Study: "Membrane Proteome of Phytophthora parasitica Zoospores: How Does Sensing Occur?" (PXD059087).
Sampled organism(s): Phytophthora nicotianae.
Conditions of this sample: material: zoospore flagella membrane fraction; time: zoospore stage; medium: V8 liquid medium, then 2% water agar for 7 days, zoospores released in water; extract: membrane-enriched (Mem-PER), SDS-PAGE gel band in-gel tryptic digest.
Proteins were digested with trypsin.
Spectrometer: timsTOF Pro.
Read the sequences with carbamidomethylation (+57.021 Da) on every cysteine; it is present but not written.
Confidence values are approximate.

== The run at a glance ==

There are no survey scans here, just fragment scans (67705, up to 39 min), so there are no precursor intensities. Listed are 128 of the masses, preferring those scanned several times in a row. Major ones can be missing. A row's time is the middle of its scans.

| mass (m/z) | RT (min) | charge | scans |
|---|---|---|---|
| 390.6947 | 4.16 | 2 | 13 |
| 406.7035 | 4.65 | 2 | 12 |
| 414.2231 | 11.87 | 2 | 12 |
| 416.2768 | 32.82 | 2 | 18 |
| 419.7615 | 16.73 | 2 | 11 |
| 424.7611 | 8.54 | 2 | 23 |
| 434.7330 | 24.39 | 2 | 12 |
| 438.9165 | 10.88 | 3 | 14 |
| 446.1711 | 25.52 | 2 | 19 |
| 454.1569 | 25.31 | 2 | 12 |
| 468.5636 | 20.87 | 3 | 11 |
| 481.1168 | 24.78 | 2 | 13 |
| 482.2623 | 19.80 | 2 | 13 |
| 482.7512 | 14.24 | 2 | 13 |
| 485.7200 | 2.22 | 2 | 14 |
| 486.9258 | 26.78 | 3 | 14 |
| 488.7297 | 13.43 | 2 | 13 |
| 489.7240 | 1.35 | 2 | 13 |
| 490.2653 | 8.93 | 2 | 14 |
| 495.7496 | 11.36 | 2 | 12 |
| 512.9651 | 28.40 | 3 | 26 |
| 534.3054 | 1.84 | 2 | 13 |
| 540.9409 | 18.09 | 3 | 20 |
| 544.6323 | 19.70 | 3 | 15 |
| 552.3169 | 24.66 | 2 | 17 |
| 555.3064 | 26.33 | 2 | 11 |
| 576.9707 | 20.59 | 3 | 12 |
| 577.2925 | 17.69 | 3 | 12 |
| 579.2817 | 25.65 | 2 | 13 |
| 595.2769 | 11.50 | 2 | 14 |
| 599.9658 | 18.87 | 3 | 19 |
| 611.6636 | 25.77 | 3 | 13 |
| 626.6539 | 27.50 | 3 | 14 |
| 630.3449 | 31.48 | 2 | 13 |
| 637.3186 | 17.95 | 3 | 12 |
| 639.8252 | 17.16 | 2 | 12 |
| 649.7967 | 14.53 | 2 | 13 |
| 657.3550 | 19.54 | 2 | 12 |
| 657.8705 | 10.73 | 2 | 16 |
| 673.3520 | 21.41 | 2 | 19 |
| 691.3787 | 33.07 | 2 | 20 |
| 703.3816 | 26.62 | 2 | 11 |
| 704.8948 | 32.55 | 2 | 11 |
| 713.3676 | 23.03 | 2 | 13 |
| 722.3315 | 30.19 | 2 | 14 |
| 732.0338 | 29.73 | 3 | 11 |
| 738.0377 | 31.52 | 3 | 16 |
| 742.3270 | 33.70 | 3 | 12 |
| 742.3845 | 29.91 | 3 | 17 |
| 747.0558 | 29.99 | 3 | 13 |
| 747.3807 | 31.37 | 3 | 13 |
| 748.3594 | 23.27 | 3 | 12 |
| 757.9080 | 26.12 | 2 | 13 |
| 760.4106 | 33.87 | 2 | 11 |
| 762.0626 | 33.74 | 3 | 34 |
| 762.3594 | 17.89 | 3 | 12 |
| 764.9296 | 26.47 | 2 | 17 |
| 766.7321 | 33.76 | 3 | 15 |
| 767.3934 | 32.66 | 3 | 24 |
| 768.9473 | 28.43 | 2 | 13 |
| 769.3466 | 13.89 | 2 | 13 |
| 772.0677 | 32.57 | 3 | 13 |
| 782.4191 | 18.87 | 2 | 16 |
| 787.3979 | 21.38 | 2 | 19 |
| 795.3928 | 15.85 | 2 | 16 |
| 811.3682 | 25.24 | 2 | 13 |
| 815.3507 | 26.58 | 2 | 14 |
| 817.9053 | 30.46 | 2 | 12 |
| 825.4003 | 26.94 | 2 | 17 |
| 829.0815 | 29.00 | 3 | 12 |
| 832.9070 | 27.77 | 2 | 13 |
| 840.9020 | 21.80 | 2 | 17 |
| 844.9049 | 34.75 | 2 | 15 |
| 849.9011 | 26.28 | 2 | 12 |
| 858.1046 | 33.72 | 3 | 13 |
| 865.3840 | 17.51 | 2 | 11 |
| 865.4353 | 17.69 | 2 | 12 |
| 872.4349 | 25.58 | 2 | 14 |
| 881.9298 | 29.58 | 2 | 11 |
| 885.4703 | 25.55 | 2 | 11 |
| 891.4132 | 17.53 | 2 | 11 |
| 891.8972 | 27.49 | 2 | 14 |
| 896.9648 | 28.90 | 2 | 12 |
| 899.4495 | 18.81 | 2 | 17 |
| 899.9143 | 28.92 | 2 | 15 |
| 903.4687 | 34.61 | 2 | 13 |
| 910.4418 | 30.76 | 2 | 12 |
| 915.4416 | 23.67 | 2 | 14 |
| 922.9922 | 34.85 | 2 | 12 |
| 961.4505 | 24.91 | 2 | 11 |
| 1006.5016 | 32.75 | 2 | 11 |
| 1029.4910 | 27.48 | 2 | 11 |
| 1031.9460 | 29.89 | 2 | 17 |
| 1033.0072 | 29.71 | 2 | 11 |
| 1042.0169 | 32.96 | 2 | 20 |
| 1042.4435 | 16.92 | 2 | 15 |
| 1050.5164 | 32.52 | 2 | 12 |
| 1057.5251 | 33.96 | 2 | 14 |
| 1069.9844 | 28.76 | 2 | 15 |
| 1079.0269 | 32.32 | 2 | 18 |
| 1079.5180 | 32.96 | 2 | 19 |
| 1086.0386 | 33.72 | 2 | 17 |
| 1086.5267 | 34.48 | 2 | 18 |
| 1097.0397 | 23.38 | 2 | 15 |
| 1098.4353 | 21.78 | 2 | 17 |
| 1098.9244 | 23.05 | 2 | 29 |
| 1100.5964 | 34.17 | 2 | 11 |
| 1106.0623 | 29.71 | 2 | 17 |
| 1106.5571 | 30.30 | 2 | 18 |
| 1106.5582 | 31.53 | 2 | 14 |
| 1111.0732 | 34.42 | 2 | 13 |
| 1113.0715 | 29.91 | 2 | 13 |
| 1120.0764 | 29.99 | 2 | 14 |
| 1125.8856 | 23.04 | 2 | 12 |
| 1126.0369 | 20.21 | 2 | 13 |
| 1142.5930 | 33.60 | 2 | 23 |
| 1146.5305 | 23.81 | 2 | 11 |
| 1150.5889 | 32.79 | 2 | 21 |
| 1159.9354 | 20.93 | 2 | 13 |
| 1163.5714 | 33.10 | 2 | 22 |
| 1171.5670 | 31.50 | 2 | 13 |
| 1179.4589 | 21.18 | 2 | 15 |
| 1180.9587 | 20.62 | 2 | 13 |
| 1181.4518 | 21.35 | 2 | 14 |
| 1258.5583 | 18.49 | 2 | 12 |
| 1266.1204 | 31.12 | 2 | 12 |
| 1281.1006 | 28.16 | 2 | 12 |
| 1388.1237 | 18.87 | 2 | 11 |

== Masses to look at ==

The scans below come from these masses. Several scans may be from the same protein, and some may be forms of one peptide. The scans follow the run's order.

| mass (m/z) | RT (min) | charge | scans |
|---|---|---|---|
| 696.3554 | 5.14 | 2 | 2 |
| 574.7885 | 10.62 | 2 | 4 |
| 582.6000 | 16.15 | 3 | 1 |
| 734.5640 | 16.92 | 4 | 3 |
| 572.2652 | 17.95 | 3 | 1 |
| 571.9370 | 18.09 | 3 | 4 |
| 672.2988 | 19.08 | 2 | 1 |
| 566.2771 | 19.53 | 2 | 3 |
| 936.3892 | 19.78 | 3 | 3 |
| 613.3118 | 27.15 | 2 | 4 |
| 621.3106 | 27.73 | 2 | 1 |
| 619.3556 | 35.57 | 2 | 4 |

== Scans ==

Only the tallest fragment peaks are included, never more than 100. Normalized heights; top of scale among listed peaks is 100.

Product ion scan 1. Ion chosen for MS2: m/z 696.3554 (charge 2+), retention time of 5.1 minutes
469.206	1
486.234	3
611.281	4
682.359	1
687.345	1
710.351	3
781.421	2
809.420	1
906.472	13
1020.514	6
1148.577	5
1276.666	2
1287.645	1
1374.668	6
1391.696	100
Peak annotations: y5 at 611.281, y6 at 710.351, y7 at 809.420, y8 at 906.472, y9 at 1020.514, y10 at 1148.577, y11 at 1276.666, b4 at 486.234, b6 at 682.359, b7 at 781.421, b4-17 at 469.206, precursor-18^2 at 687.345, precursor at 1391.696
Likeliest peptide: DKQNPVVYEGSR [0.99]
Protein: Protein disulfide-isomerase (L915_20410, W2HVF7)

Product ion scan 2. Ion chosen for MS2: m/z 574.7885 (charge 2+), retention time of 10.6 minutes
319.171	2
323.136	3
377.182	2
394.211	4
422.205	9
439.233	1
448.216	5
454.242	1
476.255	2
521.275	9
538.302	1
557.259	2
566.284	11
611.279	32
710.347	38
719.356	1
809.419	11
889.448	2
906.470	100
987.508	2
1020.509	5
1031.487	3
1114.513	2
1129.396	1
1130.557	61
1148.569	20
Compared with scan 1, the neutral mass is about 243.13 Da lighter. Shared peaks include that scan's y5, y6, y7, y8 and y9. Shifted by that mass: that scan's b6 to 439.233 (b4 here).
Peak annotations: y3 at 319.171, y4 at 448.216, y5 at 611.279, y6 at 710.347, y7 at 809.419, y8 at 906.470, y9 at 1020.509, b4 at 439.233, b5 at 538.302, y8-17 at 889.448, b3-17 at 323.136, b4-17 at 422.205, b5-17 at 521.275, precursor-17^2 at 566.284, precursor at 1148.569
Likeliest peptide: QNPVVYEGSR [0.99]
Protein: Protein disulfide-isomerase (L915_20410, W2HVF7)

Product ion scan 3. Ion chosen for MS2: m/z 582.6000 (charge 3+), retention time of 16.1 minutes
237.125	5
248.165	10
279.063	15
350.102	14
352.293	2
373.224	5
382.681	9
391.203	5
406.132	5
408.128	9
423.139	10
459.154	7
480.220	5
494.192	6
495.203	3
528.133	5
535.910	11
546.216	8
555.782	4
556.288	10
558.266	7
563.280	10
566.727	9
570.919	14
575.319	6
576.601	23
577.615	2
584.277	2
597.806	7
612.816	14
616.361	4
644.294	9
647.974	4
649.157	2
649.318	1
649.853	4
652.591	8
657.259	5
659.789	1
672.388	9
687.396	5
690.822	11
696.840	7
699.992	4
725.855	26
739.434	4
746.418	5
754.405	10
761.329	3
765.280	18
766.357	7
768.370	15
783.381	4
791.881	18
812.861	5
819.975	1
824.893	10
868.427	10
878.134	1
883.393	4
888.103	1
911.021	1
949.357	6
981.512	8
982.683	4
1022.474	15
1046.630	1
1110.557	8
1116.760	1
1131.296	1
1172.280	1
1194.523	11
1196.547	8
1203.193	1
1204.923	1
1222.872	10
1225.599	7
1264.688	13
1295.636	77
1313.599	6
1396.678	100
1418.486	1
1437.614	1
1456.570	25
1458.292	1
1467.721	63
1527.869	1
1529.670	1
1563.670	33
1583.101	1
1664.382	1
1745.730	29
Peak annotations: y8 at 868.427, y9 at 981.512, y10 at 1110.557, y10^2 at 555.782, y12 at 1295.636, y13 at 1396.678, y14 at 1467.721, y15^2 at 791.881, b2 at 279.063, b3 at 350.102, b7 at 765.280, y14-17^2 at 725.855
Likeliest peptide: M[Dioxidation]DATANEIDHAGVDVR [0.40]
Protein: Protein disulfide-isomerase (L915_20410, W2HVF7), if the peptide is right

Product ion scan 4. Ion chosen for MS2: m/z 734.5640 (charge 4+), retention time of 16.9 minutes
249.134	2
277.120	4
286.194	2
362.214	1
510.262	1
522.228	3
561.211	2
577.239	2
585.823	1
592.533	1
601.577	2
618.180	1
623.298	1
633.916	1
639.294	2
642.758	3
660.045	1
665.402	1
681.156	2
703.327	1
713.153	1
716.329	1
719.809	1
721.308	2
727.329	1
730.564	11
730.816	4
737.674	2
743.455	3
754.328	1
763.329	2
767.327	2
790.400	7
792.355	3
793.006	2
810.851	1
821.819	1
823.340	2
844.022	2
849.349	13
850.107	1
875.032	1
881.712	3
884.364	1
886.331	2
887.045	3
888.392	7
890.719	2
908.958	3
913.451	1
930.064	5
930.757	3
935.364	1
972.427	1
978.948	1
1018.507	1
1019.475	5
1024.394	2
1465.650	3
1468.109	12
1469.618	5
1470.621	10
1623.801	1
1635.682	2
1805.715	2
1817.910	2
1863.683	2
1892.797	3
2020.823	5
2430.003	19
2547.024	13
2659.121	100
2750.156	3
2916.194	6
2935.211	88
Peak annotations: y6 at 790.400, y8 at 1018.507, y13 at 1635.682, y15 at 1892.797, y17 at 2020.823, y22^3 at 849.349, y23 at 2659.121, y23^3 at 887.045, y24^3 at 930.064, b2 at 277.120, b10^2 at 522.228, a3 at 362.214
Likeliest peptide: FELDGSEHGAEQEEDEDEVEQEEKK [0.90]
Protein: Protein disulfide-isomerase (L915_20410, W2HVF7)

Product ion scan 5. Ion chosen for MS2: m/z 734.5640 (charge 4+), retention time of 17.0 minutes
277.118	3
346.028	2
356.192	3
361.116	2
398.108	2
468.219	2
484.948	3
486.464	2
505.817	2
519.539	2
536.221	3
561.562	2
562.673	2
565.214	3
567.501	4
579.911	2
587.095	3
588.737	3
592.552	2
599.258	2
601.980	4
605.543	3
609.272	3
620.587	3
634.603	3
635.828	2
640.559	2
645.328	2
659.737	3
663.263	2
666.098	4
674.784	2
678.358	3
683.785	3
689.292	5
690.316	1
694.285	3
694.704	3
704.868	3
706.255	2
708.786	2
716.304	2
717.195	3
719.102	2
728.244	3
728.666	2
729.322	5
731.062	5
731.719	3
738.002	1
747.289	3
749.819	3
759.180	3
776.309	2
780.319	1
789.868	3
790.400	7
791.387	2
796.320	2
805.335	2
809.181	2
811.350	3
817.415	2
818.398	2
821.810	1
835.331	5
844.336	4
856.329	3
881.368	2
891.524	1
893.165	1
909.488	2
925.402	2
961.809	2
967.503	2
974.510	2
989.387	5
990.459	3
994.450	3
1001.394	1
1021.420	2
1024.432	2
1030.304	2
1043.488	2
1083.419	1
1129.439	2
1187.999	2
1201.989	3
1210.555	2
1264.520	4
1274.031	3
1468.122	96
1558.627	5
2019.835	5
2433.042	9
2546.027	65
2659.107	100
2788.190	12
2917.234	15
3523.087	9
Same precursor as scan 4 and at about the same time. Recurring here: scan 4's b2, y6 and y23.
Peak annotations: y6 at 790.400, y11^2 at 689.292, y22 at 2546.027, y23 at 2659.107, y24 at 2788.190, b2 at 277.118, b14 at 1558.627, b21^2 at 1201.989, y22-18^2 at 1264.520, b20-17^2 at 1129.439, precursor^2 at 1468.122
Likeliest peptide: FELDGSEHGAEQEEDEDEVEQEEKK [0.90]
Protein: Protein disulfide-isomerase (L915_20410, W2HVF7)

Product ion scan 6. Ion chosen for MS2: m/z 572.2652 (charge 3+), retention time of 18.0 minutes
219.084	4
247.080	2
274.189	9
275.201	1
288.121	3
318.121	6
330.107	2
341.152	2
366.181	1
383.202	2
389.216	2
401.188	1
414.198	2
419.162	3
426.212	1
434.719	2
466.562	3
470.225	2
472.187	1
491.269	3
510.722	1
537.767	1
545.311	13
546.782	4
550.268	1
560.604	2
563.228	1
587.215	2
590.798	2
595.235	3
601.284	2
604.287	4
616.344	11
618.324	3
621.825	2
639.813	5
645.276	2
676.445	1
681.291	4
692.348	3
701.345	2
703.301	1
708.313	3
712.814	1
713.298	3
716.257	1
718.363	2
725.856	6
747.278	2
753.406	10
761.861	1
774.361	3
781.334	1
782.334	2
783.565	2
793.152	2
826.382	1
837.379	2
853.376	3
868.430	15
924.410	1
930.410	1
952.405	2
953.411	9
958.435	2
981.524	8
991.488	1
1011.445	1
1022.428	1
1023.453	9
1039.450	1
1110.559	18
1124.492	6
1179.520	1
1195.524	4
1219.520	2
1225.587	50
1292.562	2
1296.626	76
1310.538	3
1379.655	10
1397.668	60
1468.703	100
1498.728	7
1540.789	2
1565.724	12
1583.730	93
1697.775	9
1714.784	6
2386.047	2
Peak annotations: y2 at 274.189, y3 at 389.216, y5 at 545.311, y6 at 616.344, y7 at 753.406, y8 at 868.430, y8^2 at 434.719, y9 at 981.524, y10 at 1110.559, y11 at 1225.587, y12 at 1296.626, y13 at 1397.668, y13^3 at 466.562, y14 at 1468.703, y15 at 1583.730, b4 at 419.162, y10-18^2 at 546.782, y11-18^2 at 604.287, y12-18^2 at 639.813, y13-18 at 1379.655, y14-18^2 at 725.856, y15-18 at 1565.724, b5-18 at 472.187, b6-18 at 587.215, b7-18 at 716.257, a2 at 219.084, precursor at 1714.784, internal DAT at 288.121, internal IDH at 366.181
Likeliest peptide: MDATAN[Deamidated]EIDHAGVDVR [0.99]
Protein: Protein disulfide-isomerase (L915_20410, W2HVF7)

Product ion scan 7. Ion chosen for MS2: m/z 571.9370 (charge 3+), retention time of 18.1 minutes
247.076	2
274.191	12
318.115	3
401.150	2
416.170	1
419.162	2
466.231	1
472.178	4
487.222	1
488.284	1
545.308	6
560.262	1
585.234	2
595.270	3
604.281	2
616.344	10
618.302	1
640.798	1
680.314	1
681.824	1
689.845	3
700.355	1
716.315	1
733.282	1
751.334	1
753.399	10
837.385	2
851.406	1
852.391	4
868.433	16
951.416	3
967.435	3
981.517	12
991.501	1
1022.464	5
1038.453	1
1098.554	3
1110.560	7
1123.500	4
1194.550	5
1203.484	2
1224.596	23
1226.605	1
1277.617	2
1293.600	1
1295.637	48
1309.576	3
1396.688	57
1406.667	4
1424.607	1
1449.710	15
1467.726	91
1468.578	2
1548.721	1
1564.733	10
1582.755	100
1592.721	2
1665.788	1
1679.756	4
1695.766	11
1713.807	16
Compared with scan 6, this peptide measures about 0.98 Da lighter. Recurring here: scan 6's b4, y2, y5, y6, y7, y8, y9 and y10. Shifted by that mass, divided by the ion's charge: that scan's y11 to 1224.596, y12 to 1295.637, y13 to 1396.688, y13^3 to 466.231, y14 to 1467.726.
Peak annotations: y2 at 274.191, y4 at 488.284, y5 at 545.308, y6 at 616.344, y7 at 753.399, y8 at 868.433, y9 at 981.517, y10 at 1110.560, y11 at 1224.596, y12 at 1295.637, y13 at 1396.688, y13^3 at 466.231, y14 at 1467.726, y15 at 1582.755, b2 at 247.076, b3 at 318.115, b4 at 419.162, b7 at 733.282, y8-17 at 851.406, y13-18^2 at 689.845, y14-18 at 1449.710, y15-18 at 1564.733, b4-18 at 401.150
Likeliest peptide: MDATANEIDHAGVDVR [0.99]
Protein: Protein disulfide-isomerase (L915_20410, W2HVF7)

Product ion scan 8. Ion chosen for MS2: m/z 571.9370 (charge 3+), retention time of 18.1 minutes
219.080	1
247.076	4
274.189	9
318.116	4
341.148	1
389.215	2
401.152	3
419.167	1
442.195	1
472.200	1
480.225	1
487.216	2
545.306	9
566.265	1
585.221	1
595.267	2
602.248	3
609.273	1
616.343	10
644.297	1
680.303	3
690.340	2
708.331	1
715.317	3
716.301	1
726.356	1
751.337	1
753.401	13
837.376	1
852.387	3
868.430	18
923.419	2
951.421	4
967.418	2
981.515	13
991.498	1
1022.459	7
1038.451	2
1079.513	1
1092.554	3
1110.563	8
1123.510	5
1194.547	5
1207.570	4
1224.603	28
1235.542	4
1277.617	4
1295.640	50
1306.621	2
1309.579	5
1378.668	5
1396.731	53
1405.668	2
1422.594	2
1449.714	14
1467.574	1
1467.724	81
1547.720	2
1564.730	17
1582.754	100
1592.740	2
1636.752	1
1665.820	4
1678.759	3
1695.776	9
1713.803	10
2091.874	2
Same precursor as scan 7 and at about the same time. Recurring here: scan 7's y7, y8, y9, y10, y11, y12, y14 and y15.
Peak annotations: y2 at 274.189, y3 at 389.215, y5 at 545.306, y6 at 616.343, y7 at 753.401, y8 at 868.430, y9 at 981.515, y10 at 1110.563, y11 at 1224.603, y12 at 1295.640, y14 at 1467.724, y15 at 1582.754, b2 at 247.076, b3 at 318.116, y10-18 at 1092.554, y11-17 at 1207.570, y13-18 at 1378.668, y13-17^2 at 690.340, y14-18 at 1449.714, y15-18 at 1564.730, b4-18 at 401.152, b14-18 at 1422.594, a2 at 219.080, precursor-17^3 at 566.265, precursor at 1713.803
Likeliest peptide: MDATANEIDHAGVDVR [0.99]
Protein: Protein disulfide-isomerase (L915_20410, W2HVF7)

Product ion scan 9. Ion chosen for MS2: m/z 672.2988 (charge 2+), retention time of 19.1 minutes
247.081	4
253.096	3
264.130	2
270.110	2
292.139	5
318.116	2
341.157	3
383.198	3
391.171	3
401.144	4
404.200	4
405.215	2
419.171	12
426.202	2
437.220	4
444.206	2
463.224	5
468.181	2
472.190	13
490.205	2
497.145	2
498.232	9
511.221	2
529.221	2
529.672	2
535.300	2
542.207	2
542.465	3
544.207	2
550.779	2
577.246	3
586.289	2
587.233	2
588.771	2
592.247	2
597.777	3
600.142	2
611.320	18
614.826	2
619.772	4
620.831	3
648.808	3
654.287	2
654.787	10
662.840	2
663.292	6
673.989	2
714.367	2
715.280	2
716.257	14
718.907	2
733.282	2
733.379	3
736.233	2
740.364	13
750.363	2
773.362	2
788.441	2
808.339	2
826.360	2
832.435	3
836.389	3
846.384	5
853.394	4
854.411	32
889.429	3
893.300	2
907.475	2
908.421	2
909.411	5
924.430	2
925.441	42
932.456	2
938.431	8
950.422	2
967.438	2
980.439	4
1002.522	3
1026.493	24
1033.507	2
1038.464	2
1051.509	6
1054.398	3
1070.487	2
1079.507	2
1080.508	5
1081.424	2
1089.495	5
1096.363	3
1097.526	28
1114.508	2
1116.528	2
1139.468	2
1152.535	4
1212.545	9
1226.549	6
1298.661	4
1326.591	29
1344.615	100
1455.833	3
Compared with scan 7, this peptide measures about 370.21 Da lighter. Shared peaks include that scan's b3 and b7. Shifted by that mass: scan 7's y7 to 383.198 (y4 here), y8 to 498.232 (y5 here), y9 to 611.320 (y6 here), y10 to 740.364 (y7 here), y12 to 925.441 (y9 here).
Peak annotations: y4 at 383.198, y5 at 498.232, y6 at 611.320, y7 at 740.364, y8 at 854.411, y9 at 925.441, y9^2 at 463.224, y10 at 1026.493, y11 at 1097.526, y12 at 1212.545, b3 at 318.116, b5 at 490.205, b7 at 733.282, y8-18 at 836.389, y9-17 at 908.421, y11-18 at 1079.507, y11-17 at 1080.508, y12-18^2 at 597.777, b4-18 at 401.144, b5-18 at 472.190, b7-18 at 715.280, b7-17 at 716.257, b10-17 at 1081.424, precursor-18^2 at 663.292, internal DH at 253.096
Likeliest peptide: MDATANEIDHAGV [0.99]
Protein: Protein disulfide-isomerase (L915_20410, W2HVF7)

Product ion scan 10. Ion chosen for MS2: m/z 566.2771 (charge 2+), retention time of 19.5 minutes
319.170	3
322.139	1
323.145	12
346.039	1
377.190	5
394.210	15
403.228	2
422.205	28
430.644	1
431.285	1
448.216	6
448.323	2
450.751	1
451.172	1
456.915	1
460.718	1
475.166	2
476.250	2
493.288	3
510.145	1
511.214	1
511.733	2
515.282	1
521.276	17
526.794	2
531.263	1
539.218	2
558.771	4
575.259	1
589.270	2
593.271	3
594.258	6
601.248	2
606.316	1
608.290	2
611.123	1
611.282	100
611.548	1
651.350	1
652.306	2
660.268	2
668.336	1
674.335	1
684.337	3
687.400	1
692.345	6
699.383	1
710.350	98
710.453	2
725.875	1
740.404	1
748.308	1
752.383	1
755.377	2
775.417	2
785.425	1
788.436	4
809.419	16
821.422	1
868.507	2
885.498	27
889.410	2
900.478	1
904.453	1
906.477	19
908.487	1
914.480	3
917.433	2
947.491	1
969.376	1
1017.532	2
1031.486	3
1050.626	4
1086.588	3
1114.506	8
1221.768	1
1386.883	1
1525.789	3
Compared with scan 2, this peptide measures about 17.02 Da lighter. The peaks in common include that scan's y3, y4, y5, y6, y7 and y8. Shifted by that mass: that scan's b4 to 422.205, b5 to 521.276.
Peak annotations: y3 at 319.170, y4 at 448.216, y5 at 611.282, y6 at 710.350, y7 at 809.419, y8 at 906.477, b4 at 422.205, b5 at 521.276, b6 at 684.337, y5-18 at 593.271, y5-17 at 594.258, y6-18 at 692.345, a4 at 394.210
Likeliest peptide: [Gln->pyro-Glu]-QNPVVYEGSR [0.99]
Protein: Protein disulfide-isomerase (L915_20410, W2HVF7)

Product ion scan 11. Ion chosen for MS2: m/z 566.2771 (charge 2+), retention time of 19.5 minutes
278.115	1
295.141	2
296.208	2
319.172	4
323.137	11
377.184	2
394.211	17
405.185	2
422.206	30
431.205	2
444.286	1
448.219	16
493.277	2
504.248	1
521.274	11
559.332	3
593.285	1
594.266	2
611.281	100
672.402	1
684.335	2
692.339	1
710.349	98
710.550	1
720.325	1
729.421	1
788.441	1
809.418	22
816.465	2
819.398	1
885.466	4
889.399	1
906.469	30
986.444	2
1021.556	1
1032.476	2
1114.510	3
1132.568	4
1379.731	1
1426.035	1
Same precursor as scan 10 and at about the same time. Shared peaks include scan 10's b5, b6, y3, y4, y5, y6, y7 and y8.
Peak annotations: y3 at 319.172, y4 at 448.219, y5 at 611.281, y6 at 710.349, y7 at 809.418, y8 at 906.469, b3 at 323.137, b4 at 422.206, b5 at 521.274, b6 at 684.335, y6-18 at 692.339, b5-17 at 504.248, a3 at 295.141, a4 at 394.211, a5 at 493.277
Likeliest peptide: [Gln->pyro-Glu]-QNPVVYEGSR [0.99]
Protein: Protein disulfide-isomerase (L915_20410, W2HVF7)

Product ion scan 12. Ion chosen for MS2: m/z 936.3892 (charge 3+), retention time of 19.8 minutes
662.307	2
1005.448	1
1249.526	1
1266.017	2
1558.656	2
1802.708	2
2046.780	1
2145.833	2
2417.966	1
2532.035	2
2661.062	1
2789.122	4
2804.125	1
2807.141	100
Relative to scan 5, this peptide measures about 128.08 Da lighter. The peaks in common include that scan's b14. Shifted by that mass: scan 5's y6 to 662.307 (y5 here), y22 to 2417.966 (y21 here).
Peak annotations: y5 at 662.307, y8 at 1005.448, y10 at 1249.526, y21 at 2417.966, y22^2 at 1266.017, b14 at 1558.656, b16 at 1802.708, b18 at 2046.780, b19 at 2145.833, b22 at 2532.035, b23 at 2661.062
Likeliest peptide: FELDGSEHGAEQEEDEDEVEQEEK [0.90]
Protein: Protein disulfide-isomerase (L915_20410, W2HVF7)

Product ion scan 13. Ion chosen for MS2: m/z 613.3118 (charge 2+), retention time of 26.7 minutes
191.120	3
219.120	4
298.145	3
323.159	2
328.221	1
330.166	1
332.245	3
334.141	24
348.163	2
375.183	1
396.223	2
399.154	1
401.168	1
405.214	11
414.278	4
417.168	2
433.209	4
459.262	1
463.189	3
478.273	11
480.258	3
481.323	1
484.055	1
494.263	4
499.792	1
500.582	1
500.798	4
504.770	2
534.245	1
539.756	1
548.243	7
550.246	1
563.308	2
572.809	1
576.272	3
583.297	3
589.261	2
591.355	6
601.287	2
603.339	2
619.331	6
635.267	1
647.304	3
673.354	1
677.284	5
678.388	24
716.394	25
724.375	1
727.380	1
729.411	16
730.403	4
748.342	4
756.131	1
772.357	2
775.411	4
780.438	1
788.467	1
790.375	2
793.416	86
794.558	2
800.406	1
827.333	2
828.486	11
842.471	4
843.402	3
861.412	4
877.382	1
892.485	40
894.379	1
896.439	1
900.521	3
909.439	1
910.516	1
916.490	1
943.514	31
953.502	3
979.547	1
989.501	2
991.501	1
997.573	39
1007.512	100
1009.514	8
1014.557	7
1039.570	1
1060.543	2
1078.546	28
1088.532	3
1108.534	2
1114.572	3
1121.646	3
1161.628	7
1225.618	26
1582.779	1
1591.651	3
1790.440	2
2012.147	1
Peak annotations: y4 at 478.273, y5 at 591.355, y6 at 678.388, y7 at 793.416, y8 at 892.485, y9 at 1007.512, y10 at 1078.546, b3 at 334.141, b4 at 433.209, b5 at 548.243, b6 at 635.267, y7-18 at 775.411, y8-64 at 828.486, y9-64 at 943.514, y9-18 at 989.501, y10-64 at 1014.557, y10-18 at 1060.543, b8-18 at 877.382, a2 at 191.120, a4 at 405.214, precursor at 1225.618, internal SIM[Oxidation] at 348.163, internal ADVD at 401.168, internal DSIM[Oxidation] at 463.189
Likeliest peptide: FADVDSIM[Oxidation]IAK [0.99]
Protein: Protein disulfide-isomerase (L915_20410, W2HVF7)
Looks chimeric with: NLPALPSSGLGAK [z=2] - b4 at 396.223, y8 at 716.394, y10 at 900.521, y11 at 997.573

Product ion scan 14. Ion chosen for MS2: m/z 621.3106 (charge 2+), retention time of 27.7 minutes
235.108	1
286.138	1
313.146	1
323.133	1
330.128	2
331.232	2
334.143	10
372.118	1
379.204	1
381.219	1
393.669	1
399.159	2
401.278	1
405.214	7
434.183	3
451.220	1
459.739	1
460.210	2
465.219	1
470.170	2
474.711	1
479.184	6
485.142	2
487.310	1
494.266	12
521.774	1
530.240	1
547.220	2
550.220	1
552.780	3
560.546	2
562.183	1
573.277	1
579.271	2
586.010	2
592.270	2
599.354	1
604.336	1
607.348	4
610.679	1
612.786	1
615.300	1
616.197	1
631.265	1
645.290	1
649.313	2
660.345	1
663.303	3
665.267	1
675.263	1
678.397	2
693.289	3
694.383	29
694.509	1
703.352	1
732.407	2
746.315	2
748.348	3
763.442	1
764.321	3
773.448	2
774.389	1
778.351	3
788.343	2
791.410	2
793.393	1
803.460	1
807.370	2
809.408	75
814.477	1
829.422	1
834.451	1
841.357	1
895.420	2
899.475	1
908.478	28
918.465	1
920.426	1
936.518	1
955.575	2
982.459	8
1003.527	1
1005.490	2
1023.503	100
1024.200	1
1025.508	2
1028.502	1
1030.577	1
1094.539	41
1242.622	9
Relative to scan 13, the neutral mass is about 16.00 Da heavier. Recurring here: that scan's b3. Shifted by that mass: that scan's y4 to 494.266, y5 to 607.348, y6 to 694.383, y7 to 809.408, y8 to 908.478.
Peak annotations: y3 at 331.232, y4 at 494.266, y5 at 607.348, y6 at 694.383, y7 at 809.408, y7^2 at 405.214, y8 at 908.478, y9 at 1023.503, y10 at 1094.539, b3 at 334.143, b7 at 748.348, y7-18 at 791.410, y9-18 at 1005.490, precursor-17^2 at 612.786, internal ADV at 286.138, internal DVD at 330.128, internal DSIM[Dioxidation] at 479.184
Likeliest peptide: FADVDSIM[Dioxidation]IAK [0.90]
Protein: Protein disulfide-isomerase (L915_20410, W2HVF7)

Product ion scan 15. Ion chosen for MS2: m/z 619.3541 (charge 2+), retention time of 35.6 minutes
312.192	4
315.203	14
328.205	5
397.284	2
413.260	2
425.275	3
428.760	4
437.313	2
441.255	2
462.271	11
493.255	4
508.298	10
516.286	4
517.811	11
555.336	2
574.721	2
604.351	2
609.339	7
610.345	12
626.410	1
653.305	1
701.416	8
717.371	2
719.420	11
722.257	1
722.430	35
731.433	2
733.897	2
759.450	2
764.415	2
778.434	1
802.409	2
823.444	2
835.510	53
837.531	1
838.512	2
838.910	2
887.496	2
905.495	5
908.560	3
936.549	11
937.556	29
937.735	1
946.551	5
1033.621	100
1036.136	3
Peak annotations: y3 at 315.203, y4 at 462.271, y5 at 609.339, y6 at 722.430, y7 at 835.510, y8 at 936.549, y9 at 1033.621, b5 at 516.286, y9-18^2 at 508.298, b8-18 at 905.495, precursor-18^2 at 610.345, internal PTI at 312.192, internal PTIL at 425.275
Likeliest peptide: GFPTILFFPAK [0.99]
Protein: Protein disulfide-isomerase (L915_20410, W2HVF7)

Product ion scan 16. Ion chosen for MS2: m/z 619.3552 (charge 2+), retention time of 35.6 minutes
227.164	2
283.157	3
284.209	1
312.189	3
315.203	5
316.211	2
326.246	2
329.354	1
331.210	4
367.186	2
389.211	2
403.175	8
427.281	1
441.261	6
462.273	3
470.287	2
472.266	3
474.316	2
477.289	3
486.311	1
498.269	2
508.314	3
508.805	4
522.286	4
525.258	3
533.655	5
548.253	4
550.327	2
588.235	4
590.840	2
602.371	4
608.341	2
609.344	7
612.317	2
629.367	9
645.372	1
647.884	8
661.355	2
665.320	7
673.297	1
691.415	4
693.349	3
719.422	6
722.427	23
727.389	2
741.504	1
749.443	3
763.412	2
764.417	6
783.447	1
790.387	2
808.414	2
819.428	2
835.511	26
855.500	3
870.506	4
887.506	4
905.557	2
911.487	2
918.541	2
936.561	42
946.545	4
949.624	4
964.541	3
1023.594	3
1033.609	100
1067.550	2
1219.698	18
The same precursor as scan 15 and at about the same time. Shared peaks include scan 15's y3, y4, y5, y6, y7, y8 and y9.
Peak annotations: y3 at 315.203, y4 at 462.273, y5 at 609.344, y6 at 722.427, y7 at 835.511, y8 at 936.561, y9 at 1033.609, y10^2 at 590.840, b6 at 629.367, y8-18 at 918.541, b5-18 at 498.269
Likeliest peptide: GFPTILFFPAK [0.99]
Protein: Protein disulfide-isomerase (L915_20410, W2HVF7)

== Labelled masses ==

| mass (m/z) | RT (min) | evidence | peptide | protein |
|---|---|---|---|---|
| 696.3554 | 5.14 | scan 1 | DKQNPVVYEGSR | Protein disulfide-isomerase (W2HVF7) |
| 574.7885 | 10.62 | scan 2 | QNPVVYEGSR | Protein disulfide-isomerase (W2HVF7) |
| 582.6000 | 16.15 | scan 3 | M[Dioxidation]DATANEIDHAGVDVR (only a guess) | Protein disulfide-isomerase (W2HVF7), if the peptide is right |
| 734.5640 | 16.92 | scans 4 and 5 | FELDGSEHGAEQEEDEDEVEQEEKK | Protein disulfide-isomerase (W2HVF7) |
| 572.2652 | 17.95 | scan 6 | MDATAN[Deamidated]EIDHAGVDVR | Protein disulfide-isomerase (W2HVF7) |
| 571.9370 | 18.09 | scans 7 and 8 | MDATANEIDHAGVDVR | Protein disulfide-isomerase (W2HVF7) |
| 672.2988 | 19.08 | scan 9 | MDATANEIDHAGV | Protein disulfide-isomerase (W2HVF7) |
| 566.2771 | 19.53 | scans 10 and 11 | [Gln->pyro-Glu]-QNPVVYEGSR | Protein disulfide-isomerase (W2HVF7) |
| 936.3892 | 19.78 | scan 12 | FELDGSEHGAEQEEDEDEVEQEEK | Protein disulfide-isomerase (W2HVF7) |
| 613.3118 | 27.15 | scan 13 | FADVDSIM[Oxidation]IAK | Protein disulfide-isomerase (W2HVF7) |
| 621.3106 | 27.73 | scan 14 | FADVDSIM[Dioxidation]IAK | Protein disulfide-isomerase (W2HVF7) |
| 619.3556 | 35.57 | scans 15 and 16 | GFPTILFFPAK | Protein disulfide-isomerase (W2HVF7) |

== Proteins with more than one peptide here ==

- Scans 1, 2, 4, 5, 6, 7, 8, 9, 10, 11, 12, 13, 14, 15 and 16: 8 peptides of Protein disulfide-isomerase (L915_20410, W2HVF7). These scans cover residues 423-472 and 488-512 of its 521 residues. Scan 3 may belong here too.